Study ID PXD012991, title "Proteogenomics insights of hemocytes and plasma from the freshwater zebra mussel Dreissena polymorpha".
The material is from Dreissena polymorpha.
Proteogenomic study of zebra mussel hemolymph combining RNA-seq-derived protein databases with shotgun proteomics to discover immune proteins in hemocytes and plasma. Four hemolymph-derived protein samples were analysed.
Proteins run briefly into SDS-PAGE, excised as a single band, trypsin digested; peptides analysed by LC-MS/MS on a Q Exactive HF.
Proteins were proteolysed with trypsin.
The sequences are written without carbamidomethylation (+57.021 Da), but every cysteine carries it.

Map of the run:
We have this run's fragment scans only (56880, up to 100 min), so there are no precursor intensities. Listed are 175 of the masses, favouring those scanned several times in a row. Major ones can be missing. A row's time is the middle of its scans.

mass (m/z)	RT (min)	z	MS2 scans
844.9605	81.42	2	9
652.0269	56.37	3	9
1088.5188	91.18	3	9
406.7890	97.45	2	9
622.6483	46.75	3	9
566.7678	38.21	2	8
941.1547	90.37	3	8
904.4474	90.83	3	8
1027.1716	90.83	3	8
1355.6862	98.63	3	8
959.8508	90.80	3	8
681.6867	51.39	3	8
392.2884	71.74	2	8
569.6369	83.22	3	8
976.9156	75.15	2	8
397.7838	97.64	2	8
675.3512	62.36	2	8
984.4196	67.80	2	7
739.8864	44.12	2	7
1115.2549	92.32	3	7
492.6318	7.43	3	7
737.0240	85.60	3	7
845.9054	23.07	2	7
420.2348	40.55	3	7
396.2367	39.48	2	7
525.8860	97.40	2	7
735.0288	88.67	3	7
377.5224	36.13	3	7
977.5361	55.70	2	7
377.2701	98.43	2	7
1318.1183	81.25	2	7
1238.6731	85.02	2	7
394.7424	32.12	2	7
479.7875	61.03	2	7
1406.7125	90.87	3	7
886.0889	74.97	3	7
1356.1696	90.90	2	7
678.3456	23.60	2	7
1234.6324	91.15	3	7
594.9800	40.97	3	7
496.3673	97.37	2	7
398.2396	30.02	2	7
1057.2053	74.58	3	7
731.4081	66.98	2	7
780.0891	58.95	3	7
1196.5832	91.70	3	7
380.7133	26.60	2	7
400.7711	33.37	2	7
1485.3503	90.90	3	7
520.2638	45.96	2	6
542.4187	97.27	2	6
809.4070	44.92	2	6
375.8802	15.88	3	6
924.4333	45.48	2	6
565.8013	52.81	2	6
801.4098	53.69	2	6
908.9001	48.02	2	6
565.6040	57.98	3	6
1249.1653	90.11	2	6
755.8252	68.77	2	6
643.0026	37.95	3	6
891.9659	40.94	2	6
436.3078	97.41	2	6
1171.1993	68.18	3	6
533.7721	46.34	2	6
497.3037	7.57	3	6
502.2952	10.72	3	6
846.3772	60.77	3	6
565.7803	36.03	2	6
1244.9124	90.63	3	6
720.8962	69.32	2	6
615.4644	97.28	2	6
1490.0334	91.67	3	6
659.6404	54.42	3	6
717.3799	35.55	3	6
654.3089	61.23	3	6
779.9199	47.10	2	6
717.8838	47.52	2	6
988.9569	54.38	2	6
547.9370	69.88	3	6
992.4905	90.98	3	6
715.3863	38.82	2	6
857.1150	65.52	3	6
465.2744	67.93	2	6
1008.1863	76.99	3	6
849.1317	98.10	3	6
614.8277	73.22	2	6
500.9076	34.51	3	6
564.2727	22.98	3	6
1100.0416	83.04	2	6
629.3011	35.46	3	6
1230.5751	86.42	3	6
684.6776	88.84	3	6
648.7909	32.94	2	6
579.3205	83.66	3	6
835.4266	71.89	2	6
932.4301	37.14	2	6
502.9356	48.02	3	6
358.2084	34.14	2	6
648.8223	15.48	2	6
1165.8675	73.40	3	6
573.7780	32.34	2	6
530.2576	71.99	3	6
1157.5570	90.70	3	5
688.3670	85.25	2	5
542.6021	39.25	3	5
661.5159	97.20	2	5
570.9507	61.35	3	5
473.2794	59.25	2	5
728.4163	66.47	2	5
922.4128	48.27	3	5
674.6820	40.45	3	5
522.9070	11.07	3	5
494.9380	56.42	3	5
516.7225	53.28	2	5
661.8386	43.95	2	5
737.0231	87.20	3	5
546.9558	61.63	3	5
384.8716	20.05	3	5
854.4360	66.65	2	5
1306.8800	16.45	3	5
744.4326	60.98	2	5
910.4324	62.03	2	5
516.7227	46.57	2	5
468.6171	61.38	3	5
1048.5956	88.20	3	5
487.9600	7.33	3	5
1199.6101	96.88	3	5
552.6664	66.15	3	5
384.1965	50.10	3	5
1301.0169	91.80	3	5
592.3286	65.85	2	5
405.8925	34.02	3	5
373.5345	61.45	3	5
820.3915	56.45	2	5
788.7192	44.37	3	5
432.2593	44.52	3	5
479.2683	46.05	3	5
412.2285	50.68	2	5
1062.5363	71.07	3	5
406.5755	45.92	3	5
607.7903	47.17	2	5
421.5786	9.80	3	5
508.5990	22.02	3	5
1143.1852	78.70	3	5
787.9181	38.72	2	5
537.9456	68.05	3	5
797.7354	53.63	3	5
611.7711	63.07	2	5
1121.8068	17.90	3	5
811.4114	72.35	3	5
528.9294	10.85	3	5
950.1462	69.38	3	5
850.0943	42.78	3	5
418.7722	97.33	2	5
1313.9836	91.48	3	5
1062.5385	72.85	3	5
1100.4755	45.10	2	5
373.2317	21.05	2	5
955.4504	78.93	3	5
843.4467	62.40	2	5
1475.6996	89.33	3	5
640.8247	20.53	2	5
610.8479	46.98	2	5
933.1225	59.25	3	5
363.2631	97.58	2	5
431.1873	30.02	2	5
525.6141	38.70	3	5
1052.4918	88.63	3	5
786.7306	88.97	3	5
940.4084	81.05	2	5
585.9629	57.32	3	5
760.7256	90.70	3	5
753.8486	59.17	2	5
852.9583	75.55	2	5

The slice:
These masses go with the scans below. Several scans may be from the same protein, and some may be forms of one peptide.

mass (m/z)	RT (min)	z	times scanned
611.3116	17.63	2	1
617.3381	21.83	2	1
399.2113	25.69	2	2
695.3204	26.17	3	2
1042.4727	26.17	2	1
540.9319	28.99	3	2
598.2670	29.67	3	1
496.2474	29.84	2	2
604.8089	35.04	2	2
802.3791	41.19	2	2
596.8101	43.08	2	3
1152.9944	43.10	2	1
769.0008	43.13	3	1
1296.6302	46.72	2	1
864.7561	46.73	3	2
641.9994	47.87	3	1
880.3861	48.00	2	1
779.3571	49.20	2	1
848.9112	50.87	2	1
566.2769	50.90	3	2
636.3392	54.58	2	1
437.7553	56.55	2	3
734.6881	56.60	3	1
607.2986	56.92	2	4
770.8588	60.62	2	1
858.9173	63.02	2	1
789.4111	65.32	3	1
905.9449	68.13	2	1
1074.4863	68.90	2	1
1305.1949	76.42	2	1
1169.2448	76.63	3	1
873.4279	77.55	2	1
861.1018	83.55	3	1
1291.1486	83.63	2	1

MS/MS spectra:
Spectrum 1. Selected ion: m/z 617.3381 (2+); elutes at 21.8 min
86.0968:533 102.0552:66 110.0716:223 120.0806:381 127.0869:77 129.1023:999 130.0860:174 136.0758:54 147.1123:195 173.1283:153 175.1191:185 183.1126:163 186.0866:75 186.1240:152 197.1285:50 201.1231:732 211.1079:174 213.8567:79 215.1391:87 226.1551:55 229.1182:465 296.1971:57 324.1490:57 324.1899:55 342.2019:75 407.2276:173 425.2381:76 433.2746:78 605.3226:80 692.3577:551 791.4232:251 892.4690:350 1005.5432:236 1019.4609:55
Candidate sequences:
1) EVLTVSGDKSAK (0.99)
Source protein: Actin-interacting protein 1 (DPMN_067176, A0A9D4BL51)
Fragment annotation: imm L/I at 86.0968 | a1 at 102.0552 | y1-H2O at 129.1023 | y1-NH3 at 130.0860 | y1 at 147.1123 | int. LT-H2O at 197.1285 | a2 at 201.1231 | b2-H2O at 211.1079 | int. LT at 215.1391 | b2 at 229.1182 | b3-H2O at 324.1899 | b3 at 342.2019 | b4-H2O at 425.2381 | y4 at 433.2746 | y6 at 605.3226 | y7 at 692.3577 | y8 at 791.4232 | y9 at 892.4690 | y10 at 1005.5432

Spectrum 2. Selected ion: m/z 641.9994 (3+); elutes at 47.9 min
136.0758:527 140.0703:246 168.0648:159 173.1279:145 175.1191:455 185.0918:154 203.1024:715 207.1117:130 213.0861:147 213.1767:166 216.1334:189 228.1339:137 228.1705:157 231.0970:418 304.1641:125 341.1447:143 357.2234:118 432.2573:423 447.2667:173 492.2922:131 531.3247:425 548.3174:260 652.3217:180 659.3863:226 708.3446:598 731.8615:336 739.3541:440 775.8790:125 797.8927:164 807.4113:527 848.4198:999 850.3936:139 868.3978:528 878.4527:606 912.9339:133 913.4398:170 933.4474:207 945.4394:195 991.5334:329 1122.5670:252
Candidate sequences:
1) VKFSPDGAMLAVCTGSKR (0.99)
Source protein: Actin-interacting protein 1 (DPMN_067176, A0A9D4BL51)
Fragment annotation: y1 at 175.1191 | b2 at 228.1705 | int. PDGA at 341.1447 | b3-H2O at 357.2234 | y4 at 447.2667 | y5 at 548.3174 | y6 at 708.3446 | y14²⁺ at 731.8615 | b14²⁺ at 739.3541 | y7 at 807.4113 | y8 at 878.4527 | b9 at 933.4474 | y9 at 991.5334 | y10 at 1122.5670

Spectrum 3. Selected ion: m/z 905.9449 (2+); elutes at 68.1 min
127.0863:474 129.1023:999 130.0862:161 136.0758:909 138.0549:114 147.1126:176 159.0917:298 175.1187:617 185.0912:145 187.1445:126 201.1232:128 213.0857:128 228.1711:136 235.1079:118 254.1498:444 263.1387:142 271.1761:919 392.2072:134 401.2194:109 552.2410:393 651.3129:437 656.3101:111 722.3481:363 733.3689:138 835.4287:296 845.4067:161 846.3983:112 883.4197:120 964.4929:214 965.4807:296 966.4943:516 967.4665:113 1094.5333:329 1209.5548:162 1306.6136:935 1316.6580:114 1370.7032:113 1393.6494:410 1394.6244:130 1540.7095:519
Candidate sequences:
1) VK(carb)FSPDGAMLAVCTGSK (0.85)
Source protein: Actin-interacting protein 1 (DPMN_067176, A0A9D4BL51)
Fragment annotation: y1-H2O at 129.1023 | y1-NH3 at 130.0862 | y1 at 147.1126 | int. SP at 185.0912 | int. PD at 213.0857 | int. FS at 235.1079 | b2-NH3 at 254.1498 | b2 at 271.1761 | y4 at 392.2072 | b3-NH3 at 401.2194 | y5 at 552.2410 | y6 at 651.3129 | y7 at 722.3481 | y8 at 835.4287 | b8 at 845.4067 | y11 at 1094.5333 | y12 at 1209.5548 | y13 at 1306.6136 | y14 at 1393.6494 | y15 at 1540.7095

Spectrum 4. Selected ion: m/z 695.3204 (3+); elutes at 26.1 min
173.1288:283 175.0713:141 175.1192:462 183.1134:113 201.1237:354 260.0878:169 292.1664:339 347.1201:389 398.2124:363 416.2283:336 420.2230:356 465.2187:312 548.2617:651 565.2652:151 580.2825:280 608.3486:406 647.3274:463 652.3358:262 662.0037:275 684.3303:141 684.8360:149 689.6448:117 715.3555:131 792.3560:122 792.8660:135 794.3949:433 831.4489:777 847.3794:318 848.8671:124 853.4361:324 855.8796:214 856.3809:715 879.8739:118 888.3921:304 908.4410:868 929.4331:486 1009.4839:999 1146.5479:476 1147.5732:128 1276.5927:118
Candidate sequences:
1) YKQQNM(ox)EHTNFVNCVR (0.99)
Source protein: Actin-interacting protein 1 (DPMN_067176, A0A9D4BL51)
Fragment annotation: y1 at 175.1192 | b2 at 292.1664 | b3 at 420.2230 | y4 at 548.2617 | y9-NH3²⁺ at 565.2652 | y5 at 647.3274 | precursor-NH3³⁺ at 689.6448 | y6 at 794.3949 | y14-NH3²⁺ at 888.3921 | y7 at 908.4410 | y8 at 1009.4839 | y9 at 1146.5479

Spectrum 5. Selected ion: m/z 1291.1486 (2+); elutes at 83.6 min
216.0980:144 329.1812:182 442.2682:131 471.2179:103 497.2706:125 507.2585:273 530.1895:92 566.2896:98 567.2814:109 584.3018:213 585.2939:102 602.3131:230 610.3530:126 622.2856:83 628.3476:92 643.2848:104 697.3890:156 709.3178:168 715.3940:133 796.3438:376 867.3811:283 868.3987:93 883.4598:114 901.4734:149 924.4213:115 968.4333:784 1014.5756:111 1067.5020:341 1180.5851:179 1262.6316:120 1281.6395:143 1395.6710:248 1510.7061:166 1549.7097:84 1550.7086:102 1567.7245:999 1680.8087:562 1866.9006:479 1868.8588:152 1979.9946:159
Candidate sequences:
1) SSVSQLLWLGDNTLVTASSDCSIK (0.99)
Source protein: Actin-interacting protein 1 (DPMN_067176, A0A9D4BL51)
Fragment annotation: int. SQ at 216.0980 | int. SQL at 329.1812 | int. SQLL at 442.2682 | b5-H2O at 471.2179 | y4 at 507.2585 | b6-H2O at 584.3018 | b6-NH3 at 585.2939 | b6 at 602.3131 | y5 at 622.2856 | b7-H2O at 697.3890 | y6 at 709.3178 | b7 at 715.3940 | y7 at 796.3438 | y8 at 867.3811 | b8-H2O at 883.4598 | b8 at 901.4734 | y9 at 968.4333 | y10 at 1067.5020 | y11 at 1180.5851 | y12 at 1281.6395 | y13 at 1395.6710 | y14 at 1510.7061 | y15-H2O at 1549.7097 | y15-NH3 at 1550.7086 | y15 at 1567.7245 | y16 at 1680.8087 | y17 at 1866.9006 | y18 at 1979.9946

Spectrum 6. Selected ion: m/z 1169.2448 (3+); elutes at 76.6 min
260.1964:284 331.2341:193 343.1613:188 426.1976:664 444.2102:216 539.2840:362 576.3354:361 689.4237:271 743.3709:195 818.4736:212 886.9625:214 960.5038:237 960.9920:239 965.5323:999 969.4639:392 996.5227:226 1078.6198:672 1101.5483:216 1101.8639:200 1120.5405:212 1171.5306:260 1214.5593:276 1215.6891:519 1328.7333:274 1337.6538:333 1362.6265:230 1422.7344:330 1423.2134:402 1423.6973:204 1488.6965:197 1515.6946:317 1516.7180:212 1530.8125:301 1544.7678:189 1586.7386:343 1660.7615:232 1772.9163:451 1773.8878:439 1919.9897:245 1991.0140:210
Candidate sequences:
1) FGPTCVGIHSDGSTVAFGGQSDLHIFELSGTALK (0.99)
Source protein: Actin-interacting protein 1 (DPMN_067176, A0A9D4BL51)
Fragment annotation: y2 at 260.1964 | y3 at 331.2341 | int. QSDL at 444.2102 | y6 at 576.3354 | y7 at 689.4237 | y8 at 818.4736 | y17²⁺ at 886.9625 | y18²⁺ at 960.5038 | y9 at 965.5323 | b9 at 969.4639 | y10 at 1078.6198 | b11 at 1171.5306 | b24²⁺ at 1214.5593 | y11 at 1215.6891 | y12 at 1328.7333 | y26²⁺ at 1337.6538 | y28²⁺ at 1422.7344 | b15 at 1515.6946 | y14 at 1530.8125 | b16 at 1586.7386 | y17 at 1772.9163 | y18 at 1919.9897 | y19 at 1991.0140

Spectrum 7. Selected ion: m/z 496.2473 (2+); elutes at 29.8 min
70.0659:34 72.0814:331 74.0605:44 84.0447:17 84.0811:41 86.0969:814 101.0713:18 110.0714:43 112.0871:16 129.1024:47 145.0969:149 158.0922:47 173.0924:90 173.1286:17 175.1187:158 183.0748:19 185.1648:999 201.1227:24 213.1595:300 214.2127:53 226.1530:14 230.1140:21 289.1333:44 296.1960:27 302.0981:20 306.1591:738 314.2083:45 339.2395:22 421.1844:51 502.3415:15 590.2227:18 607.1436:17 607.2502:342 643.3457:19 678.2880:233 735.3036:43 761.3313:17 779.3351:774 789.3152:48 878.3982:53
Candidate sequences:
1) LVTAGEDMR (0.99)
Source protein: Actin-interacting protein 1 (DPMN_067176, A0A9D4BL51)
Fragment annotation: imm V at 72.0814 | imm T at 74.0605 | imm E-H2O at 84.0447 | imm L/I at 86.0969 | imm R-NH3 at 112.0871 | int. TA-CO at 145.0969 | y1-NH3 at 158.0922 | int. TA at 173.0924 | int. VT-CO at 173.1286 | y1 at 175.1187 | a2 at 185.1648 | int. VT at 201.1227 | b2 at 213.1595 | int. TAG at 230.1140 | y2-NH3 at 289.1333 | b3-H2O at 296.1960 | int. GED at 302.0981 | y2 at 306.1591 | b3 at 314.2083 | y3 at 421.1844 | y5-NH3 at 590.2227 | y5 at 607.2502 | y6 at 678.2880 | y7-H2O at 761.3313 | y7 at 779.3351 | y8 at 878.3982

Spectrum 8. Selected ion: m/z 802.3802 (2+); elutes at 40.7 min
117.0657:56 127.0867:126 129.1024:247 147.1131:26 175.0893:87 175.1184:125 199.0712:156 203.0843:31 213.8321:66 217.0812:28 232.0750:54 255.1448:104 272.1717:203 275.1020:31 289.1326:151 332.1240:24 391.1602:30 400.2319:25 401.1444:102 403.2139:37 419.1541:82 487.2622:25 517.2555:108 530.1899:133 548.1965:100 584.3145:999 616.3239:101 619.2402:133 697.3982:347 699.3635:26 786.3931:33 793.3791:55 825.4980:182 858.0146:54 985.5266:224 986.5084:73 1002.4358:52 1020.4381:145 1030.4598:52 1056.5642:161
Candidate sequences:
1) (pyro)-QYGSEACKLPSQPR (0.99)
Source protein: Actin-interacting protein 1 (DPMN_067176, A0A9D4BL51)
Fragment annotation: y1 at 175.1184 | int. SE-H2O at 199.0712 | int. SE at 217.0812 | int. AC at 232.0750 | y2-NH3 at 255.1448 | y2 at 272.1717 | b2 at 275.1020 | int. CK at 289.1326 | b3 at 332.1240 | a4 at 391.1602 | y3 at 400.2319 | b4-H2O at 401.1444 | b4 at 419.1541 | y4 at 487.2622 | b5-H2O at 530.1899 | b5 at 548.1965 | y5 at 584.3145 | b6 at 619.2402 | y6 at 697.3982 | precursor-H2O²⁺ at 793.3791 | y7 at 825.4980 | y8 at 985.5266 | b9-H2O at 1002.4358 | b9 at 1020.4381 | y9 at 1056.5642

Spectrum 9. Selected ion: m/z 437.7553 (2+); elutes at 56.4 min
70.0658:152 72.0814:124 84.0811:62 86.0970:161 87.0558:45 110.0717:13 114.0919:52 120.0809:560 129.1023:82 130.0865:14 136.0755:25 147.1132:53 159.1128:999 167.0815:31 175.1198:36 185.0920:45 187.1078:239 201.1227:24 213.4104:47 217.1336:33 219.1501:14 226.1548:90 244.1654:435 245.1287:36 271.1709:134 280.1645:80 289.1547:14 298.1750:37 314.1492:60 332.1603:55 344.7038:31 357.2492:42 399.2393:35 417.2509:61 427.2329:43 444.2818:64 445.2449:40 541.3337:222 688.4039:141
Candidate sequences:
1) SVFPSLPK (0.99)
Source protein: Actin-interacting protein 1 (DPMN_067176, A0A9D4BL51)
Fragment annotation: imm P at 70.0658 | imm V at 72.0814 | imm K-NH3 at 84.0811 | imm L/I at 86.0970 | imm F at 120.0809 | y1-H2O at 129.1023 | y1-NH3 at 130.0865 | y1 at 147.1132 | a2 at 159.1128 | int. PS-H2O at 167.0815 | int. PS at 185.0920 | b2 at 187.1078 | int. SL at 201.1227 | int. FP-CO at 217.1336 | y2-H2O at 226.1548 | y2 at 244.1654 | int. FP at 245.1287 | y5²⁺ at 271.1709 | int. PSL-H2O at 280.1645 | int. PSL at 298.1750 | int. FPS-H2O at 314.1492 | int. FPS at 332.1603 | y6²⁺ at 344.7038 | y3 at 357.2492 | y4 at 444.2818 | int. FPSL at 445.2449 | y5 at 541.3337 | y6 at 688.4039

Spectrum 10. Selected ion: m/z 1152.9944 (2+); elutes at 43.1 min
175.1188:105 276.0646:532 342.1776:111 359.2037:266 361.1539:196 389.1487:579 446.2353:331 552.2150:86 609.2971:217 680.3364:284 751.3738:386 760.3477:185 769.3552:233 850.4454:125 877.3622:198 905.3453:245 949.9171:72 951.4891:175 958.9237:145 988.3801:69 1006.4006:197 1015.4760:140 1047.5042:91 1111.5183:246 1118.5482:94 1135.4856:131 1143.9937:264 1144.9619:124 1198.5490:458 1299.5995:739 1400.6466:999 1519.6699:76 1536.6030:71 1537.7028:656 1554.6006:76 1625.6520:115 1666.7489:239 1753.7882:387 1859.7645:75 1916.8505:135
Candidate sequences:
1) CDIYSEHTTSCTVAAYSPSR (0.99)
Source protein: Actin-interacting protein 1 (DPMN_067176, A0A9D4BL51)
Fragment annotation: y1 at 175.1188 | b2 at 276.0646 | y3-NH3 at 342.1776 | y3 at 359.2037 | a3 at 361.1539 | b3 at 389.1487 | y4 at 446.2353 | b4 at 552.2150 | y5 at 609.2971 | y6 at 680.3364 | y7 at 751.3738 | y14-H2O²⁺ at 760.3477 | y14²⁺ at 769.3552 | y8 at 850.4454 | b7 at 905.3453 | y17-H2O²⁺ at 949.9171 | y9 at 951.4891 | y17²⁺ at 958.9237 | b8-H2O at 988.3801 | b8 at 1006.4006 | y18²⁺ at 1015.4760 | y10 at 1111.5183 | precursor-H2O²⁺ at 1143.9937 | y11 at 1198.5490 | y12 at 1299.5995 | y13 at 1400.6466 | b13-H2O at 1536.6030 | y14 at 1537.7028 | b14 at 1625.6520 | y15 at 1666.7489 | y16 at 1753.7882 | b16 at 1859.7645 | y17 at 1916.8505

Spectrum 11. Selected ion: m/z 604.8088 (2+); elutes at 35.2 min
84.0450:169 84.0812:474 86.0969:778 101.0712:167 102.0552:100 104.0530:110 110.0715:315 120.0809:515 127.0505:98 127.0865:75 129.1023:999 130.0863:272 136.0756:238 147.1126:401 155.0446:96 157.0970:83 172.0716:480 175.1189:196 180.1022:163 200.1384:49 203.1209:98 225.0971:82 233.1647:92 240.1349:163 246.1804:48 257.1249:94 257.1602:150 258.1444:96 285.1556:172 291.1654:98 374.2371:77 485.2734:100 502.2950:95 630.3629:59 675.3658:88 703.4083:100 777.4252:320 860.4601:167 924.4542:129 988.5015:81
Candidate sequences:
1) GNIM(ox)FQQQVK (0.99)
Source protein: Actin-interacting protein 1 (DPMN_067176, A0A9D4BL51)
Fragment annotation: imm Q-NH3 at 84.0450 | imm K-NH3 at 84.0812 | imm L/I at 86.0969 | imm Q at 101.0712 | imm M at 104.0530 | imm F at 120.0809 | y1-H2O at 129.1023 | y1-NH3 at 130.0863 | y1 at 147.1126 | b2-NH3 at 155.0446 | b2 at 172.0716 | y2 at 246.1804 | int. QQ at 257.1249 | a3 at 257.1602 | b3 at 285.1556 | y3 at 374.2371 | y4-NH3 at 485.2734 | y4 at 502.2950 | y5 at 630.3629 | y6 at 777.4252 | y7-CH4SO at 860.4601 | y7 at 924.4542

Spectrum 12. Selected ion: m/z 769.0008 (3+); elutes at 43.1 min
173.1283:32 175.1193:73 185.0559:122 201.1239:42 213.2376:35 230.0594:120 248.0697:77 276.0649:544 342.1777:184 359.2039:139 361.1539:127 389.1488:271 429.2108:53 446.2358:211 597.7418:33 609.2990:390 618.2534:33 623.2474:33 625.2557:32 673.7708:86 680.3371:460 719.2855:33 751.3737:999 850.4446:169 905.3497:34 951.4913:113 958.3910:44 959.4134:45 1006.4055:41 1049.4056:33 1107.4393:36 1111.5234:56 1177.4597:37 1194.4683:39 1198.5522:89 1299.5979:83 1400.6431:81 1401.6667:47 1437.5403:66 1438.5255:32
The same neutral mass as scan 10, at another charge and at about the same time. Shared peaks include that scan's y6, y7, y8, y9, y10, y11, y12 and y13.
Candidate sequences:
1) CDIYSEHTTSCTVAAYSPSR (0.99)
Source protein: Actin-interacting protein 1 (DPMN_067176, A0A9D4BL51)
Fragment annotation: int. TV-CO at 173.1283 | y1 at 175.1193 | int. TV at 201.1239 | a2 at 248.0697 | b2 at 276.0649 | y3-NH3 at 342.1777 | y3 at 359.2039 | a3 at 361.1539 | b3 at 389.1488 | y4-NH3 at 429.2108 | y4 at 446.2358 | b10²⁺ at 597.7418 | y5 at 609.2990 | y6 at 680.3371 | y7 at 751.3737 | y8 at 850.4446 | b7 at 905.3497 | y9 at 951.4913 | b9 at 1107.4393 | y10 at 1111.5234 | b10 at 1194.4683 | y11 at 1198.5522 | y12 at 1299.5979 | y13 at 1400.6431 | b12-H2O at 1437.5403

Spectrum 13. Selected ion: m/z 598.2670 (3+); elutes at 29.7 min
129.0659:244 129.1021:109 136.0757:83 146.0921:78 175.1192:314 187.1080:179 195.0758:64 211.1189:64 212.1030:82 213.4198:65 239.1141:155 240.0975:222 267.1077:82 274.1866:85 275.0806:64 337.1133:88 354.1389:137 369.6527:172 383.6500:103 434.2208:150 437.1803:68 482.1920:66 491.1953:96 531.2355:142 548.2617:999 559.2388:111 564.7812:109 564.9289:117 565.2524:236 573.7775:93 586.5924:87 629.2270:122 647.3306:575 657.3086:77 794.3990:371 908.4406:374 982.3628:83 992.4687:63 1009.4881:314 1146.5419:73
Compared with scan 4, the neutral mass is about 291.16 Da lighter. Recurring here: that scan's y1, y4, y5, y6, y7, y8 and y9.
Candidate sequences:
1) QQNM(ox)EHTNFVNCVR (0.99)
Source protein: Actin-interacting protein 1 (DPMN_067176, A0A9D4BL51)
Fragment annotation: y1 at 175.1192 | b2-H2O at 239.1141 | b2-NH3 at 240.0975 | int. EH at 267.1077 | y2 at 274.1866 | int. NC at 275.0806 | b3-NH3 at 354.1389 | b6-H2O²⁺ at 383.6500 | y3 at 434.2208 | b8-H2O²⁺ at 491.1953 | y4-NH3 at 531.2355 | y4 at 548.2617 | y9²⁺ at 573.7775 | y5 at 647.3306 | y6 at 794.3990 | y7 at 908.4406 | b8-NH3 at 982.3628 | y8-NH3 at 992.4687 | y8 at 1009.4881 | y9 at 1146.5419

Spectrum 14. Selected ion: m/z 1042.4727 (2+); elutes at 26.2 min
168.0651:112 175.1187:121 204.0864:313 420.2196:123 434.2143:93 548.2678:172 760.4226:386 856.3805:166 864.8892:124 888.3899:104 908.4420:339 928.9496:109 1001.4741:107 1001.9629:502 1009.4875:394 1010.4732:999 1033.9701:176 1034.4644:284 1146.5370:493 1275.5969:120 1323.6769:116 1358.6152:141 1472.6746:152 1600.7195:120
The same neutral mass as scan 4, in a different charge state and at about the same time. The peaks in common include scan 4's b3, y1, y4, y7, y8 and y9.
Candidate sequences:
1) YKQQNM(ox)EHTNFVNCVR (0.99)
Source protein: Actin-interacting protein 1 (DPMN_067176, A0A9D4BL51)
Fragment annotation: y1 at 175.1187 | b3 at 420.2196 | y3 at 434.2143 | y4 at 548.2678 | y14-NH3²⁺ at 888.3899 | y7 at 908.4420 | y8 at 1009.4875 | precursor-CH4SO²⁺ at 1010.4732 | precursor-NH3²⁺ at 1033.9701 | precursor-NH3²⁺ iso1 at 1034.4644 | y9 at 1146.5370 | y10 at 1275.5969 | y12-CH4SO at 1472.6746 | y13-CH4SO at 1600.7195

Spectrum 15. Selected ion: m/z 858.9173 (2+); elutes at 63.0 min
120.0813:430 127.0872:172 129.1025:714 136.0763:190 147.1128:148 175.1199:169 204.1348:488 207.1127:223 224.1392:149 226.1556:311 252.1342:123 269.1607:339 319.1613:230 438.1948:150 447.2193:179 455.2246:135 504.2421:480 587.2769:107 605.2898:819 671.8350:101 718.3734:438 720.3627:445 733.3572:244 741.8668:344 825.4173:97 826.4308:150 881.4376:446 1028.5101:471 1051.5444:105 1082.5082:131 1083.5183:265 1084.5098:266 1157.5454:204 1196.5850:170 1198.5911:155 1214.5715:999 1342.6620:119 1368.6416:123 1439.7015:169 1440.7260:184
Candidate sequences: no peptide assigned

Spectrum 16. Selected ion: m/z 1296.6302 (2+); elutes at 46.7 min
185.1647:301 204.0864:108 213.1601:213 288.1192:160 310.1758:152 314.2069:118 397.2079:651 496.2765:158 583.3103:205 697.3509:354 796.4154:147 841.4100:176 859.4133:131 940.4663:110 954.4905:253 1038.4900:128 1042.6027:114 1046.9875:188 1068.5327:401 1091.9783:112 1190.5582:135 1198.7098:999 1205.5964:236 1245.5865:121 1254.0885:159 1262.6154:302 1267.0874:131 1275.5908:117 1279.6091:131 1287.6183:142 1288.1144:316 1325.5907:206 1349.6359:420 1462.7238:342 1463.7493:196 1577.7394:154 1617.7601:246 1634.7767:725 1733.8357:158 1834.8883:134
Candidate sequences:
1) VITADSGNTVGDLSGHNGTVNSVSYK (0.99)
Source protein: Actin-interacting protein 1 (DPMN_067176, A0A9D4BL51)
Fragment annotation: a2 at 185.1647 | b2 at 213.1601 | int. TAD at 288.1192 | y2 at 310.1758 | b3 at 314.2069 | y3 at 397.2079 | y4 at 496.2765 | y5 at 583.3103 | y6 at 697.3509 | y7 at 796.4154 | b9-H2O at 841.4100 | b9 at 859.4133 | b10-H2O at 940.4663 | y9 at 954.4905 | y21-NH3²⁺ at 1038.4900 | y21²⁺ at 1046.9875 | y10 at 1068.5327 | y24²⁺ at 1190.5582 | y11 at 1205.5964 | y12-NH3 at 1245.5865 | y12 at 1262.6154 | precursor-H2O²⁺ at 1287.6183 | precursor-NH3²⁺ at 1288.1144 | y13 at 1349.6359 | y14 at 1462.7238 | y15 at 1577.7394 | y16-NH3 at 1617.7601 | y16 at 1634.7767 | y17 at 1733.8357 | y18 at 1834.8883

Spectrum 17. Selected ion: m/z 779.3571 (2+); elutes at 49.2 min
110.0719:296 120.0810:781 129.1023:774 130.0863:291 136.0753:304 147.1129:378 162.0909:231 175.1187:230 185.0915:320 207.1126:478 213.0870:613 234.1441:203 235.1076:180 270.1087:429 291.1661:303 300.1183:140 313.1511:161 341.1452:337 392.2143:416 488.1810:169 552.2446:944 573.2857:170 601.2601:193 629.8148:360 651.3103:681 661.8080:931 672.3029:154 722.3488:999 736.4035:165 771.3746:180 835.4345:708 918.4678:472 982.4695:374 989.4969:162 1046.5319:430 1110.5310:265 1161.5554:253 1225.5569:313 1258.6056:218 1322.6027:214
Candidate sequences:
1) FSPDGAM(ox)LAVCTGSK selected as M+1 (0.99)
Source protein: Actin-interacting protein 1 (DPMN_067176, A0A9D4BL51)
Fragment annotation: imm F at 120.0810 | y1-H2O at 129.1023 | y1-NH3 at 130.0863 | y1 at 147.1129 | int. SP at 185.0915 | a2 at 207.1126 | int. PD at 213.0870 | y2 at 234.1441 | b2 at 235.1076 | int. PDG at 270.1087 | y3 at 291.1661 | int. SPD at 300.1183 | int. PDGA at 341.1452 | y4 at 392.2143 | int. PDGAM(ox) at 488.1810 | y5 at 552.2446 | y6 at 651.3103 | y13²⁺ at 661.8080 | y7 at 722.3488 | y8 at 835.4345 | y9-CH4SO at 918.4678 | y9 at 982.4695 | y11-CH4SO at 1046.5319 | y11 at 1110.5310 | y12-CH4SO at 1161.5554 | y12 at 1225.5569 | y13-CH4SO at 1258.6056 | y13 at 1322.6027

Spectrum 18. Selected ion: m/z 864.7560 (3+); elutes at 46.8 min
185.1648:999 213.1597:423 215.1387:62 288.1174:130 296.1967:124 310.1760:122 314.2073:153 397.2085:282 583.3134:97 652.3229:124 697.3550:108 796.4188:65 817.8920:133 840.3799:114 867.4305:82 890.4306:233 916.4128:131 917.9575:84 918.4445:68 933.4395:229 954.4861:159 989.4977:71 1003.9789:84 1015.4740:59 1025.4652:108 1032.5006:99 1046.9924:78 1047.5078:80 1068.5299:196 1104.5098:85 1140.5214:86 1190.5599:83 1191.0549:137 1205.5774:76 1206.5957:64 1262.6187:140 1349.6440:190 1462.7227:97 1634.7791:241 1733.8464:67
The same neutral mass as scan 16, in a different charge state and at about the same time. Shared peaks include scan 16's y11, y12, y13, y14, y16, y17, y21²⁺ and y24²⁺.
Candidate sequences:
1) VITADSGNTVGDLSGHNGTVNSVSYK (0.99)
Source protein: Actin-interacting protein 1 (DPMN_067176, A0A9D4BL51)
Fragment annotation: a2 at 185.1648 | b2 at 213.1597 | int. IT at 215.1387 | int. TAD at 288.1174 | b3-H2O at 296.1967 | y2 at 310.1760 | b3 at 314.2073 | y3 at 397.2085 | y5 at 583.3134 | y6 at 697.3550 | y7 at 796.4188 | y16²⁺ at 817.8920 | y17²⁺ at 867.4305 | y18²⁺ at 917.9575 | y9 at 954.4861 | y21²⁺ at 1046.9924 | y10 at 1068.5299 | y22²⁺ at 1104.5098 | y24²⁺ at 1190.5599 | y24²⁺ iso1 at 1191.0549 | y11 at 1205.5774 | y12 at 1262.6187 | y13 at 1349.6440 | y14 at 1462.7227 | y16 at 1634.7791 | y17 at 1733.8464

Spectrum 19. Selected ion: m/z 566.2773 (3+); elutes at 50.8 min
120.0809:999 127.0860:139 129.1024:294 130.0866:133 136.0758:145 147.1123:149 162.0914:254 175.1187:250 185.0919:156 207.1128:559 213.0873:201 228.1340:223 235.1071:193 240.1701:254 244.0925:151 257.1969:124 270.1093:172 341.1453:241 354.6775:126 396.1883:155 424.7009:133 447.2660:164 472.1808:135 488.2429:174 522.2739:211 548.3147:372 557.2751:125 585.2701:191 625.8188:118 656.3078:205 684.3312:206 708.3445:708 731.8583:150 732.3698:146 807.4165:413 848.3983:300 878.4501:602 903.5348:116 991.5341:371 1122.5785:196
Relative to scan 2, this peptide measures about 227.17 Da lighter. Recurring here: that scan's y4, y5, y6, y7, y8, y9, y10 and y14²⁺.
Candidate sequences:
1) FSPDGAMLAVCTGSKR (0.99)
Source protein: Actin-interacting protein 1 (DPMN_067176, A0A9D4BL51)
Fragment annotation: imm F at 120.0809 | y1 at 175.1187 | int. SP at 185.0919 | a2 at 207.1128 | int. PD at 213.0873 | b2 at 235.1071 | int. DGA at 244.0925 | int. PDG at 270.1093 | int. PDGA at 341.1453 | y6²⁺ at 354.6775 | y4 at 447.2660 | y14³⁺ at 488.2429 | y5 at 548.3147 | int. PDGAML at 585.2701 | y12²⁺ at 625.8188 | y6 at 708.3445 | y14²⁺ at 731.8583 | y7 at 807.4165 | y8 at 878.4501 | y9 at 991.5341 | y10 at 1122.5785

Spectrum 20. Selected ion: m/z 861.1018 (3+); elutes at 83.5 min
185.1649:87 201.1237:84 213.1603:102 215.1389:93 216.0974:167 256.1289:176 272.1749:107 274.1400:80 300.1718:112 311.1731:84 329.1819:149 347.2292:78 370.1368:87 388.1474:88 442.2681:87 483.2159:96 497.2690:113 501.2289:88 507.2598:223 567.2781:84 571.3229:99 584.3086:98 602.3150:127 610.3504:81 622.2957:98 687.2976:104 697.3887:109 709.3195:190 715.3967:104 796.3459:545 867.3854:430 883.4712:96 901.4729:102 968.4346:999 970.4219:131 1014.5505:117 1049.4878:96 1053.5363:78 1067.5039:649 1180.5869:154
The same neutral mass as scan 5, at another charge and at about the same time. The peaks in common include scan 5's b8, y4, y6, y7, y8, y9, y10 and y11.
Candidate sequences:
1) SSVSQLLWLGDNTLVTASSDCSIK (0.99)
Source protein: Actin-interacting protein 1 (DPMN_067176, A0A9D4BL51)
Fragment annotation: int. LV-CO at 185.1649 | int. VT at 201.1237 | int. LV at 213.1603 | int. TL at 215.1389 | int. SQ at 216.0974 | b3-H2O at 256.1289 | int. LW-CO at 272.1749 | b3 at 274.1400 | int. LW at 300.1718 | int. SQL-H2O at 311.1731 | int. SQL at 329.1819 | y3 at 347.2292 | int. GDNT at 388.1474 | int. SQLL at 442.2681 | y4 at 507.2598 | b6-H2O at 584.3086 | b6 at 602.3150 | b7-H2O at 697.3887 | y6 at 709.3195 | b7 at 715.3967 | y7 at 796.3459 | y8 at 867.3854 | b8-H2O at 883.4712 | b8 at 901.4729 | y9 at 968.4346 | y10-H2O at 1049.4878 | y10 at 1067.5039 | y11 at 1180.5869

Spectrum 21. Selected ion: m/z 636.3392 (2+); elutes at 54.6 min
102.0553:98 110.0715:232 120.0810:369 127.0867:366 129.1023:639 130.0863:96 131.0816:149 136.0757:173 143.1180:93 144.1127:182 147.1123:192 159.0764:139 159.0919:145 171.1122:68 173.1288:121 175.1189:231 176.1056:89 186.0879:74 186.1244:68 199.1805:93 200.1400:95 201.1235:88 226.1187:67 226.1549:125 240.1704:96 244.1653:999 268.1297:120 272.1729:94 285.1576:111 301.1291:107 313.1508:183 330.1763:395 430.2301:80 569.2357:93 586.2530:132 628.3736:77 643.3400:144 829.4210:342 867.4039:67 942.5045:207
Candidate sequences:
1) SAK(carb)IWNVADPK (0.90)
Source protein: Actin-interacting protein 1 (DPMN_067176, A0A9D4BL51)
Fragment annotation: y1-H2O at 129.1023 | y1-NH3 at 130.0863 | a2 at 131.0816 | int. VA-CO at 143.1180 | y1 at 147.1123 | b2 at 159.0764 | imm W at 159.0919 | int. VA at 171.1122 | y2-H2O at 226.1549 | y2 at 244.1653 | int. NVA at 285.1576 | int. WN at 301.1291 | b3-NH3 at 313.1508 | b3 at 330.1763 | y4 at 430.2301 | y6 at 643.3400 | y7 at 829.4210 | y8 at 942.5045

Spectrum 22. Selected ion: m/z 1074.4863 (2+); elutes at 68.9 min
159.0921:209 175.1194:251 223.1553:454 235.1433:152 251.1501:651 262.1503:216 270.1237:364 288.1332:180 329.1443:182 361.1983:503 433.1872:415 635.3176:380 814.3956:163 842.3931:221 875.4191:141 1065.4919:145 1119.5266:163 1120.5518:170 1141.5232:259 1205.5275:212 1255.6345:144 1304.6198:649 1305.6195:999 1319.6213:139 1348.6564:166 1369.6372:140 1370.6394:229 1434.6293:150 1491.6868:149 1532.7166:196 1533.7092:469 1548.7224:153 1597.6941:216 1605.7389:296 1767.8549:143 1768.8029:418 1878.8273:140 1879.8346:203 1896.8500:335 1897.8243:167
Candidate sequences:
1) WTYVYDISDDYKQM(ox)FR selected as M+2 (0.60)
Source protein: Actin-interacting protein 1 (DPMN_067176, A0A9D4BL51), if the peptide is right
Fragment annotation: imm W at 159.0921 | y1 at 175.1194 | b2-H2O at 270.1237 | b2 at 288.1332 | b3-H2O at 433.1872 | y9-CH4SO at 1141.5232 | y9 at 1205.5275 | y11-CH4SO at 1369.6372 | y11-CH4SO iso1 at 1370.6394

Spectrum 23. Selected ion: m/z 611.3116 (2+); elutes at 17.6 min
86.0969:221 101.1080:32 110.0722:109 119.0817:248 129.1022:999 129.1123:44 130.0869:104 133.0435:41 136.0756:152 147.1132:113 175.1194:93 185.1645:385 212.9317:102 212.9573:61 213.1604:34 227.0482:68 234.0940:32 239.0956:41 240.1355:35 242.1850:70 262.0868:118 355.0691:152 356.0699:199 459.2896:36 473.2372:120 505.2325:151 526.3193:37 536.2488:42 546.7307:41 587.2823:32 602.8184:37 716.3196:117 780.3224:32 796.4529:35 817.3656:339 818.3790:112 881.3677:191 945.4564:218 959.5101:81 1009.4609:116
Candidate sequences:
1) VIKTEDDVM(ox)R (0.99)
Source protein: Actin-interacting protein 1 (DPMN_067176, A0A9D4BL51)
Fragment annotation: imm L/I at 86.0969 | imm K at 101.1080 | imm R at 129.1123 | y1 at 175.1194 | a2 at 185.1645 | b2 at 213.1604 | y8-CH4SO²⁺ at 473.2372 | y8²⁺ at 505.2325 | y4 at 536.2488 | y5-CH4SO at 587.2823 | y6-CH4SO at 716.3196 | y6 at 780.3224 | y7-CH4SO at 817.3656 | y7 at 881.3677 | y8 at 1009.4609

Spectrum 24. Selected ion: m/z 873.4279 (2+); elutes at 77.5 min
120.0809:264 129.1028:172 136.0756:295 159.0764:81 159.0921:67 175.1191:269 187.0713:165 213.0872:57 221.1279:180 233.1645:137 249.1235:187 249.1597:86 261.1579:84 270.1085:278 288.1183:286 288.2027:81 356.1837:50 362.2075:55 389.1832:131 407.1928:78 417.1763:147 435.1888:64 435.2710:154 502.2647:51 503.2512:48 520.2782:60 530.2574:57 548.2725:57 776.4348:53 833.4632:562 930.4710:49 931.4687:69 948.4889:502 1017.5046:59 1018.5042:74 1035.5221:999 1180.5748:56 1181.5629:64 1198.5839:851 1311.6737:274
Candidate sequences:
1) GETFLYSN(deam)GNNIFIR (0.99)
Source protein: Actin-interacting protein 1 (DPMN_067176, A0A9D4BL51)
Fragment annotation: imm F at 120.0809 | imm Y at 136.0756 | a2 at 159.0764 | y1 at 175.1191 | b2 at 187.0713 | int. TF-CO at 221.1279 | int. FL-CO at 233.1645 | int. TF at 249.1235 | int. FL at 261.1579 | b3-H2O at 270.1085 | b3 at 288.1183 | y2 at 288.2027 | int. TFL at 362.2075 | a4 at 407.1928 | b4-H2O at 417.1763 | b4 at 435.1888 | y3 at 435.2710 | a5 at 520.2782 | b5-H2O at 530.2574 | b5 at 548.2725 | y6 at 776.4348 | y7 at 833.4632 | y8-NH3 at 931.4687 | y8 at 948.4889 | y9-H2O at 1017.5046 | y9-NH3 at 1018.5042 | y9 at 1035.5221 | y10-H2O at 1180.5748 | y10-NH3 at 1181.5629 | y10 at 1198.5839 | y11 at 1311.6737

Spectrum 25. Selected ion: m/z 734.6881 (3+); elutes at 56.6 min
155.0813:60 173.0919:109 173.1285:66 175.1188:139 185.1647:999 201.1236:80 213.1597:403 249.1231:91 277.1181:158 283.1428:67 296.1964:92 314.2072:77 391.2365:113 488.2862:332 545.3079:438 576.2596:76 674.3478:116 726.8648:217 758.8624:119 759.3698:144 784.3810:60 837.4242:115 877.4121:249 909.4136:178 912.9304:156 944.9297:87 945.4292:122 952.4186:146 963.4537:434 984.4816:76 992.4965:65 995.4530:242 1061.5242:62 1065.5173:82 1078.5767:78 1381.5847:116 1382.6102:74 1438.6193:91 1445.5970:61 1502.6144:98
Candidate sequences:
1) LVTAGEDM(ox)RTQFYEGPPFK (0.99)
Source protein: Actin-interacting protein 1 (DPMN_067176, A0A9D4BL51)
Fragment annotation: int. GP at 155.0813 | int. TA at 173.0919 | int. VT-CO at 173.1285 | a2 at 185.1647 | int. VT at 201.1236 | b2 at 213.1597 | b3-H2O at 296.1964 | b3 at 314.2072 | y3 at 391.2365 | y4 at 488.2862 | y5 at 545.3079 | y6 at 674.3478 | y12-CH4SO²⁺ at 726.8648 | y12²⁺ at 758.8624 | y12²⁺ iso1 at 759.3698 | y15-CH4SO²⁺ at 877.4121 | y15²⁺ at 909.4136 | y16-CH4SO²⁺ at 912.9304 | y16²⁺ at 944.9297 | y16²⁺ iso1 at 945.4292 | y17-CH4SO²⁺ at 963.4537 | y8 at 984.4816 | y17²⁺ at 995.4530

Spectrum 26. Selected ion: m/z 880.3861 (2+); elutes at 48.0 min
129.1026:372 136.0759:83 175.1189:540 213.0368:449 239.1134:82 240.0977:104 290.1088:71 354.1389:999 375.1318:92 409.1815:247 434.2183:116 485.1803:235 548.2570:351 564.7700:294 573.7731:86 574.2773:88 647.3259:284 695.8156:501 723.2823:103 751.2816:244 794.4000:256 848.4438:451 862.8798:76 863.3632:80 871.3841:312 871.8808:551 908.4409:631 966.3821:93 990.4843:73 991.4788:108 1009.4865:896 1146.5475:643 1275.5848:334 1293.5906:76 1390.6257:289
Compared with scan 13, this peptide measures about 33.02 Da lighter. The peaks in common include scan 13's y3, y4, y5, y6, y7, y8, y9 and y9²⁺.
Candidate sequences:
1) (pyro)-QQNMEHTNFVNCVR (0.99)
Source protein: Actin-interacting protein 1 (DPMN_067176, A0A9D4BL51)
Fragment annotation: y1 at 175.1189 | int. HT at 239.1134 | b2 at 240.0977 | b3 at 354.1389 | int. NME at 375.1318 | y3 at 434.2183 | b4 at 485.1803 | y4 at 548.2570 | y9-H2O²⁺ at 564.7700 | y9²⁺ at 573.7731 | y9²⁺ iso1 at 574.2773 | y5 at 647.3259 | a6 at 723.2823 | b6 at 751.2816 | y6 at 794.4000 | precursor-H2O²⁺ at 871.3841 | precursor-NH3²⁺ at 871.8808 | y7 at 908.4409 | b8 at 966.3821 | y8-H2O at 991.4788 | y8 at 1009.4865 | y9 at 1146.5475 | y10 at 1275.5848

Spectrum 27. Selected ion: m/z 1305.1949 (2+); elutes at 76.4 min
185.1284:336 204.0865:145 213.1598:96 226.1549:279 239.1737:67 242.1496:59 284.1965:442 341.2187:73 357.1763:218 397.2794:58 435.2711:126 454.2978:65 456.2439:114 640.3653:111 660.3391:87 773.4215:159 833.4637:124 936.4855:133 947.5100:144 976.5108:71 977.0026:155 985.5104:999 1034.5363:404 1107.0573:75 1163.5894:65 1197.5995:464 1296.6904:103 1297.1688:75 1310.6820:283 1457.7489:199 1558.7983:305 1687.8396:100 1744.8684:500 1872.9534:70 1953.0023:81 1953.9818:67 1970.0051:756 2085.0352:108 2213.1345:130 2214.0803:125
Candidate sequences:
1) AIVLGADPKGETFLYSNGNNIFIR (0.99)
Source protein: Actin-interacting protein 1 (DPMN_067176, A0A9D4BL51)
Fragment annotation: b2 at 185.1284 | int. IV at 213.1598 | int. PK at 226.1549 | int. LGA at 242.1496 | b3 at 284.1965 | int. VLGA at 341.2187 | int. LGAD at 357.1763 | b4 at 397.2794 | y3 at 435.2711 | b5 at 454.2978 | b7 at 640.3653 | y7 at 833.4637 | y8 at 947.5100 | y17-H2O²⁺ at 976.5108 | y17-NH3²⁺ at 977.0026 | y17²⁺ at 985.5104 | y9 at 1034.5363 | y20²⁺ at 1107.0573 | y21²⁺ at 1163.5894 | y10 at 1197.5995 | y11 at 1310.6820 | y12 at 1457.7489 | y13 at 1558.7983 | y14 at 1687.8396 | y15 at 1744.8684 | y16 at 1872.9534 | y17-NH3 at 1953.0023 | y17 at 1970.0051 | y18 at 2085.0352

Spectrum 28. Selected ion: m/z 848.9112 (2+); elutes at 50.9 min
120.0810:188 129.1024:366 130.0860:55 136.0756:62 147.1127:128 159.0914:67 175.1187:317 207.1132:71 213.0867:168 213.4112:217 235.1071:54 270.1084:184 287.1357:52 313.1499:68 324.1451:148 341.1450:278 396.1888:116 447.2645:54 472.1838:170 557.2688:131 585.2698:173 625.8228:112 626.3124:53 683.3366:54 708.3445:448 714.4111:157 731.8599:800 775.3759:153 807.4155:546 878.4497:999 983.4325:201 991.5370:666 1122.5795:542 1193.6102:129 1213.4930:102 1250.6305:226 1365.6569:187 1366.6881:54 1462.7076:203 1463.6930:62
The same neutral mass as scan 19, at another charge and at about the same time. The peaks in common include that scan's y4, y6, y7, y8, y9, y10, y12²⁺ and y14²⁺.
Candidate sequences:
1) FSPDGAMLAVCTGSKR (0.99)
Source protein: Actin-interacting protein 1 (DPMN_067176, A0A9D4BL51)
Fragment annotation: imm F at 120.0810 | y1 at 175.1187 | a2 at 207.1132 | int. PD at 213.0867 | b2 at 235.1071 | int. PDG at 270.1084 | int. PDGA at 341.1450 | y4 at 447.2645 | int. PDGAM at 472.1838 | int. PDGAML at 585.2698 | y12²⁺ at 625.8228 | y13²⁺ at 683.3366 | y6 at 708.3445 | y14²⁺ at 731.8599 | y15²⁺ at 775.3759 | y7 at 807.4155 | y8 at 878.4497 | y9 at 991.5370 | y10 at 1122.5795 | y11 at 1193.6102 | y12 at 1250.6305 | y13 at 1365.6569 | y14 at 1462.7076

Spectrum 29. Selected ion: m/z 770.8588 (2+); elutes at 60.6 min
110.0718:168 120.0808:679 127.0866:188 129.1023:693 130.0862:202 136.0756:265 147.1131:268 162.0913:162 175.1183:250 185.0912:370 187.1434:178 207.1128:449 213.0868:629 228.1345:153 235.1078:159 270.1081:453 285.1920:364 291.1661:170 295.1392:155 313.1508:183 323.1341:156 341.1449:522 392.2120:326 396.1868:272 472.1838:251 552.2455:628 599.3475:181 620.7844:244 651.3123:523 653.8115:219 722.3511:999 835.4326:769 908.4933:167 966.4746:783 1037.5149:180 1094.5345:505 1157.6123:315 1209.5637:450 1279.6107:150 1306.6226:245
Against scan 28, the neutral mass is about 156.10 Da lighter. The peaks in common include scan 28's b2. Shifted by that mass: scan 28's y4 to 291.1661 (y3 here), y6 to 552.2455 (y5 here), y7 to 651.3123 (y6 here), y8 to 722.3511 (y7 here), y9 to 835.4326 (y8 here).
Candidate sequences:
1) FSPDGAMLAVCTGSK (0.99)
Source protein: Actin-interacting protein 1 (DPMN_067176, A0A9D4BL51)
Fragment annotation: imm F at 120.0808 | y1-H2O at 129.1023 | y1-NH3 at 130.0862 | y1 at 147.1131 | int. SP at 185.0912 | a2 at 207.1128 | int. PD at 213.0868 | b2 at 235.1078 | int. PDG at 270.1081 | y3 at 291.1661 | int. PDGA at 341.1449 | y4 at 392.2120 | int. PDGAM at 472.1838 | y5 at 552.2455 | y6 at 651.3123 | y13²⁺ at 653.8115 | y7 at 722.3511 | y8 at 835.4326 | y9 at 966.4746 | y10 at 1037.5149 | y11 at 1094.5345 | y12 at 1209.5637 | y13 at 1306.6226

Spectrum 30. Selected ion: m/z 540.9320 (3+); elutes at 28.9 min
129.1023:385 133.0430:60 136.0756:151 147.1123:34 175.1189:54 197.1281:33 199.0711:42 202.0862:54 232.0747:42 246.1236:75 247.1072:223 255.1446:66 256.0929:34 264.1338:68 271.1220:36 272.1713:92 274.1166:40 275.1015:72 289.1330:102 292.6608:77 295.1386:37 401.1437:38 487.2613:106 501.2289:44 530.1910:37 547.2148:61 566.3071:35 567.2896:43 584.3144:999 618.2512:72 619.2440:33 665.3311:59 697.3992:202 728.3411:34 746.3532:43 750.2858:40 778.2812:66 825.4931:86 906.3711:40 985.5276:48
Relative to scan 8, the neutral mass is about 17.03 Da heavier. Recurring here: scan 8's y1, y2, y4, y5, y6, y7 and y8.
Candidate sequences:
1) QYGSEACKLPSQPR (0.99)
Source protein: Actin-interacting protein 1 (DPMN_067176, A0A9D4BL51)
Fragment annotation: imm C(cam) at 133.0430 | imm Y at 136.0756 | y1 at 175.1189 | int. AC at 232.0747 | y2-NH3 at 255.1446 | a2 at 264.1338 | y2 at 272.1713 | b2-H2O at 274.1166 | b2-NH3 at 275.1015 | int. CK at 289.1330 | y5²⁺ at 292.6608 | y4 at 487.2613 | b5-H2O at 547.2148 | y5-H2O at 566.3071 | y5-NH3 at 567.2896 | y5 at 584.3144 | b6-H2O at 618.2512 | y12²⁺ at 665.3311 | y6 at 697.3992 | b7-H2O at 778.2812 | y7 at 825.4931 | b8-H2O at 906.3711 | y8 at 985.5276

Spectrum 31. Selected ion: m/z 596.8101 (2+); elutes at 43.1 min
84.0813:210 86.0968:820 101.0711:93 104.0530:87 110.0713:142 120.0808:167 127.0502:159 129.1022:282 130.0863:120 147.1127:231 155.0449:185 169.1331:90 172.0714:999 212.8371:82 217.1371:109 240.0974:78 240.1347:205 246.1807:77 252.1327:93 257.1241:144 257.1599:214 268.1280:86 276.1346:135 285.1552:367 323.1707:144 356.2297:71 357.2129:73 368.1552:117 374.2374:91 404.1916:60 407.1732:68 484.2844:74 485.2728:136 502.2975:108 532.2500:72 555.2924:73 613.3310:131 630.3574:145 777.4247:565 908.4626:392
Compared with scan 11, this peptide measures about 16.00 Da lighter. The peaks in common include that scan's b2, b3, y1, y2, y3, y4, y5 and y6. Moved by the same mass: scan 11's y7 to 908.4626.
Candidate sequences:
1) GNIMFQQQVK (0.99)
Source protein: Actin-interacting protein 1 (DPMN_067176, A0A9D4BL51)
Fragment annotation: imm K-NH3 at 84.0813 | imm L/I at 86.0968 | imm Q at 101.0711 | imm M at 104.0530 | imm F at 120.0808 | y1-H2O at 129.1022 | y1-NH3 at 130.0863 | y1 at 147.1127 | b2-NH3 at 155.0449 | b2 at 172.0714 | y2 at 246.1807 | int. QQ at 257.1241 | a3 at 257.1599 | b3-NH3 at 268.1280 | int. FQ at 276.1346 | b3 at 285.1552 | y3-H2O at 356.2297 | y3-NH3 at 357.2129 | y3 at 374.2374 | int. FQQ at 404.1916 | int. MFQ at 407.1732 | y4-H2O at 484.2844 | y4-NH3 at 485.2728 | y4 at 502.2975 | int. FQQQ at 532.2500 | y5-NH3 at 613.3310 | y5 at 630.3574 | y6 at 777.4247 | y7 at 908.4626

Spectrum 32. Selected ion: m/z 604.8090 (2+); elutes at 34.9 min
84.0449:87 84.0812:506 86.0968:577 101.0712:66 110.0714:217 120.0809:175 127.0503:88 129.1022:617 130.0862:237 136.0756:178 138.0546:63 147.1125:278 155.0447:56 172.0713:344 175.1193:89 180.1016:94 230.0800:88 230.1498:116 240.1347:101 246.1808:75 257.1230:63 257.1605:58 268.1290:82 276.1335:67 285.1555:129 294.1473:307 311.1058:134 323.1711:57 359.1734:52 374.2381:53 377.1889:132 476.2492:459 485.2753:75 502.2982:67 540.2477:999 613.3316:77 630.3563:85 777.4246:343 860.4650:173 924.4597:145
Same precursor as scan 11 and at about the same time. Recurring here: that scan's b3, y1, y2, y3, y4, y5, y6 and y7.
Candidate sequences:
1) GNIM(ox)FQQQVK (0.99)
Source protein: Actin-interacting protein 1 (DPMN_067176, A0A9D4BL51)
Fragment annotation: imm Q-NH3 at 84.0449 | imm K-NH3 at 84.0812 | imm L/I at 86.0968 | imm Q at 101.0712 | imm F at 120.0809 | y1-H2O at 129.1022 | y1-NH3 at 130.0862 | y1 at 147.1125 | b2-NH3 at 155.0447 | b2 at 172.0713 | y2 at 246.1808 | a3 at 257.1605 | b3-NH3 at 268.1290 | b3 at 285.1555 | y3 at 374.2381 | y4-NH3 at 485.2753 | y4 at 502.2982 | y5-NH3 at 613.3316 | y5 at 630.3563 | y6 at 777.4246 | y7-CH4SO at 860.4650 | y7 at 924.4597

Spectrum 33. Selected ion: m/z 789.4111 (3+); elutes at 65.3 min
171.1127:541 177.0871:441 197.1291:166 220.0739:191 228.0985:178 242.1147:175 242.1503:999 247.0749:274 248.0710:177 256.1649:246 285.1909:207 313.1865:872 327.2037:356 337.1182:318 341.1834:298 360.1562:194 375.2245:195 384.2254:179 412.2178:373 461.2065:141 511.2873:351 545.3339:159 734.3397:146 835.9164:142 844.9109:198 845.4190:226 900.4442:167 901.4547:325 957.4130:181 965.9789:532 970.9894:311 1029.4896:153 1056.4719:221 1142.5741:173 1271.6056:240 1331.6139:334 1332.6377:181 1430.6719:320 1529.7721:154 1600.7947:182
Candidate sequences:
1) AVAALPSGVAVVCCESHIAVVEK (0.90)
Source protein: Actin-interacting protein 1 (DPMN_067176, A0A9D4BL51)
Fragment annotation: b2 at 171.1127 | int. PSG at 242.1147 | b3 at 242.1503 | int. AAL at 256.1649 | a4 at 285.1909 | b4 at 313.1865 | int. GVAV at 327.2037 | int. PSGV at 341.1834 | y3 at 375.2245 | int. PSGVA at 412.2178 | int. PSGVAV at 511.2873 | y5 at 545.3339 | y18²⁺ at 970.9894 | y11 at 1331.6139 | y12 at 1430.6719 | y13 at 1529.7721 | y14 at 1600.7947

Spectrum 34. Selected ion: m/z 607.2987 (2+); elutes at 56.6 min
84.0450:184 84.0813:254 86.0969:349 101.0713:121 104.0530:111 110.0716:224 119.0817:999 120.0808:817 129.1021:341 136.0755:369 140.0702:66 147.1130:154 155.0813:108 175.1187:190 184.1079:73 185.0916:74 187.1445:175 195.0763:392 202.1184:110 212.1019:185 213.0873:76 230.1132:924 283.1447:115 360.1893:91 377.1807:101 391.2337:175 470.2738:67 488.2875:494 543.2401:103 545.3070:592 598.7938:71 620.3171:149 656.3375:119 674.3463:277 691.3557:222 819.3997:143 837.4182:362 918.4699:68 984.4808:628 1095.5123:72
Relative to scan 25, the neutral mass is about 988.46 Da lighter. The peaks in common include that scan's y3, y4, y5, y6 and y8.
Candidate sequences:
1) TQFYEGPPFK (0.99)
Source protein: Actin-interacting protein 1 (DPMN_067176, A0A9D4BL51)
Fragment annotation: imm E-H2O at 84.0450 | imm K-NH3 at 84.0813 | imm Q at 101.0713 | imm F at 120.0808 | y1-H2O at 129.1021 | imm Y at 136.0755 | y1 at 147.1130 | int. GP at 155.0813 | a2 at 202.1184 | b2-H2O at 212.1019 | b2-NH3 at 213.0873 | b2 at 230.1132 | b3 at 377.1807 | y3 at 391.2337 | y4-H2O at 470.2738 | y4 at 488.2875 | y5 at 545.3070 | y6-H2O at 656.3375 | y6 at 674.3463 | y7-H2O at 819.3997 | y7 at 837.4182 | y8 at 984.4808 | y9-NH3 at 1095.5123

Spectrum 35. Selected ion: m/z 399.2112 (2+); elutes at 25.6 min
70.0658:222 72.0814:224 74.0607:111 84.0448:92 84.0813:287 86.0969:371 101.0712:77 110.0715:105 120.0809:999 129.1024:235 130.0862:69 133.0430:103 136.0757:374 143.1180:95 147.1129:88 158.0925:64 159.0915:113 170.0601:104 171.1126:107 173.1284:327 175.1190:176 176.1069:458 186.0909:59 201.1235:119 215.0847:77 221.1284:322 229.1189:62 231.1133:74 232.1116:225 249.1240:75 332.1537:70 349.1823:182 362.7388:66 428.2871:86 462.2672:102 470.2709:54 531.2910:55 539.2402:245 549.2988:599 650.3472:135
Candidate sequences:
1) FTSLSSR (0.90)
Source protein: Actin-interacting protein 1 (DPMN_067176, A0A9D4BL51)
Fragment annotation: imm T at 74.0607 | imm L/I at 86.0969 | imm F at 120.0809 | y1-NH3 at 158.0925 | int. SL-CO at 173.1284 | y1 at 175.1190 | int. SL at 201.1235 | a2 at 221.1284 | b2-H2O at 231.1133 | b2 at 249.1240 | y3-NH3 at 332.1537 | y3 at 349.1823 | y4 at 462.2672 | y5-H2O at 531.2910 | y5 at 549.2988 | y6 at 650.3472

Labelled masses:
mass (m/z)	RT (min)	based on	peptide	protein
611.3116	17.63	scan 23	VIKTEDDVM(ox)R	Actin-interacting protein 1 (A0A9D4BL51)
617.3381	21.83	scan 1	EVLTVSGDKSAK	Actin-interacting protein 1 (A0A9D4BL51)
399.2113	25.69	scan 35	FTSLSSR	Actin-interacting protein 1 (A0A9D4BL51)
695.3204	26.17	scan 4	YKQQNM(ox)EHTNFVNCVR	Actin-interacting protein 1 (A0A9D4BL51)
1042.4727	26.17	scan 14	YKQQNM(ox)EHTNFVNCVR	Actin-interacting protein 1 (A0A9D4BL51)
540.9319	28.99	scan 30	QYGSEACKLPSQPR	Actin-interacting protein 1 (A0A9D4BL51)
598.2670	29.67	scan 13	QQNM(ox)EHTNFVNCVR	Actin-interacting protein 1 (A0A9D4BL51)
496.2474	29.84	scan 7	LVTAGEDMR	Actin-interacting protein 1 (A0A9D4BL51)
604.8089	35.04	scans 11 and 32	GNIM(ox)FQQQVK	Actin-interacting protein 1 (A0A9D4BL51)
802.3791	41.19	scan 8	(pyro)-QYGSEACKLPSQPR	Actin-interacting protein 1 (A0A9D4BL51)
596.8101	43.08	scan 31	GNIMFQQQVK	Actin-interacting protein 1 (A0A9D4BL51)
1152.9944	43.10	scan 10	CDIYSEHTTSCTVAAYSPSR	Actin-interacting protein 1 (A0A9D4BL51)
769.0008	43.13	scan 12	CDIYSEHTTSCTVAAYSPSR	Actin-interacting protein 1 (A0A9D4BL51)
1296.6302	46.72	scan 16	VITADSGNTVGDLSGHNGTVNSVSYK	Actin-interacting protein 1 (A0A9D4BL51)
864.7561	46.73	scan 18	VITADSGNTVGDLSGHNGTVNSVSYK	Actin-interacting protein 1 (A0A9D4BL51)
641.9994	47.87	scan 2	VKFSPDGAMLAVCTGSKR	Actin-interacting protein 1 (A0A9D4BL51)
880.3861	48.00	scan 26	(pyro)-QQNMEHTNFVNCVR	Actin-interacting protein 1 (A0A9D4BL51)
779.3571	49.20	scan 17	FSPDGAM(ox)LAVCTGSK selected as M+1	Actin-interacting protein 1 (A0A9D4BL51)
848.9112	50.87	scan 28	FSPDGAMLAVCTGSKR	Actin-interacting protein 1 (A0A9D4BL51)
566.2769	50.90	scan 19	FSPDGAMLAVCTGSKR	Actin-interacting protein 1 (A0A9D4BL51)
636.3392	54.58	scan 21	SAK(carb)IWNVADPK	Actin-interacting protein 1 (A0A9D4BL51)
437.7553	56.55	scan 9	SVFPSLPK	Actin-interacting protein 1 (A0A9D4BL51)
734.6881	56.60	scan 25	LVTAGEDM(ox)RTQFYEGPPFK	Actin-interacting protein 1 (A0A9D4BL51)
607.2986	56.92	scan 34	TQFYEGPPFK	Actin-interacting protein 1 (A0A9D4BL51)
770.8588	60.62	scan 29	FSPDGAMLAVCTGSK	Actin-interacting protein 1 (A0A9D4BL51)
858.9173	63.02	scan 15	no label	-
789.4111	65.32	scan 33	AVAALPSGVAVVCCESHIAVVEK	Actin-interacting protein 1 (A0A9D4BL51)
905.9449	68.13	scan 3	VK(carb)FSPDGAMLAVCTGSK	Actin-interacting protein 1 (A0A9D4BL51)
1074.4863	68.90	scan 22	WTYVYDISDDYKQM(ox)FR selected as M+2 (uncertain)	Actin-interacting protein 1 (A0A9D4BL51), if the peptide is right
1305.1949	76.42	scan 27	AIVLGADPKGETFLYSNGNNIFIR	Actin-interacting protein 1 (A0A9D4BL51)
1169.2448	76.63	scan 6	FGPTCVGIHSDGSTVAFGGQSDLHIFELSGTALK	Actin-interacting protein 1 (A0A9D4BL51)
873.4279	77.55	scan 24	GETFLYSN(deam)GNNIFIR	Actin-interacting protein 1 (A0A9D4BL51)
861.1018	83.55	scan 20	SSVSQLLWLGDNTLVTASSDCSIK	Actin-interacting protein 1 (A0A9D4BL51)
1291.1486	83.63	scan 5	SSVSQLLWLGDNTLVTASSDCSIK	Actin-interacting protein 1 (A0A9D4BL51)

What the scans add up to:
- Scans 1, 2, 3, 4, 5, 6, 7, 8, 9, 10, 11, 12, 13, 14, 16, 17, 18, 19, 20, 21, 23, 24, 25, 26, 27, 28, 29, 30, 31, 32, 33, 34 and 35: 23 peptides of Actin-interacting protein 1 (DPMN_067176, A0A9D4BL51). These scans cover residues 8-15, 21-44, 52-71, 131-156, 163-197, 248-267, 391-478, 482-509 and 578-601 of its 607 residues. Scan 22 may belong here too.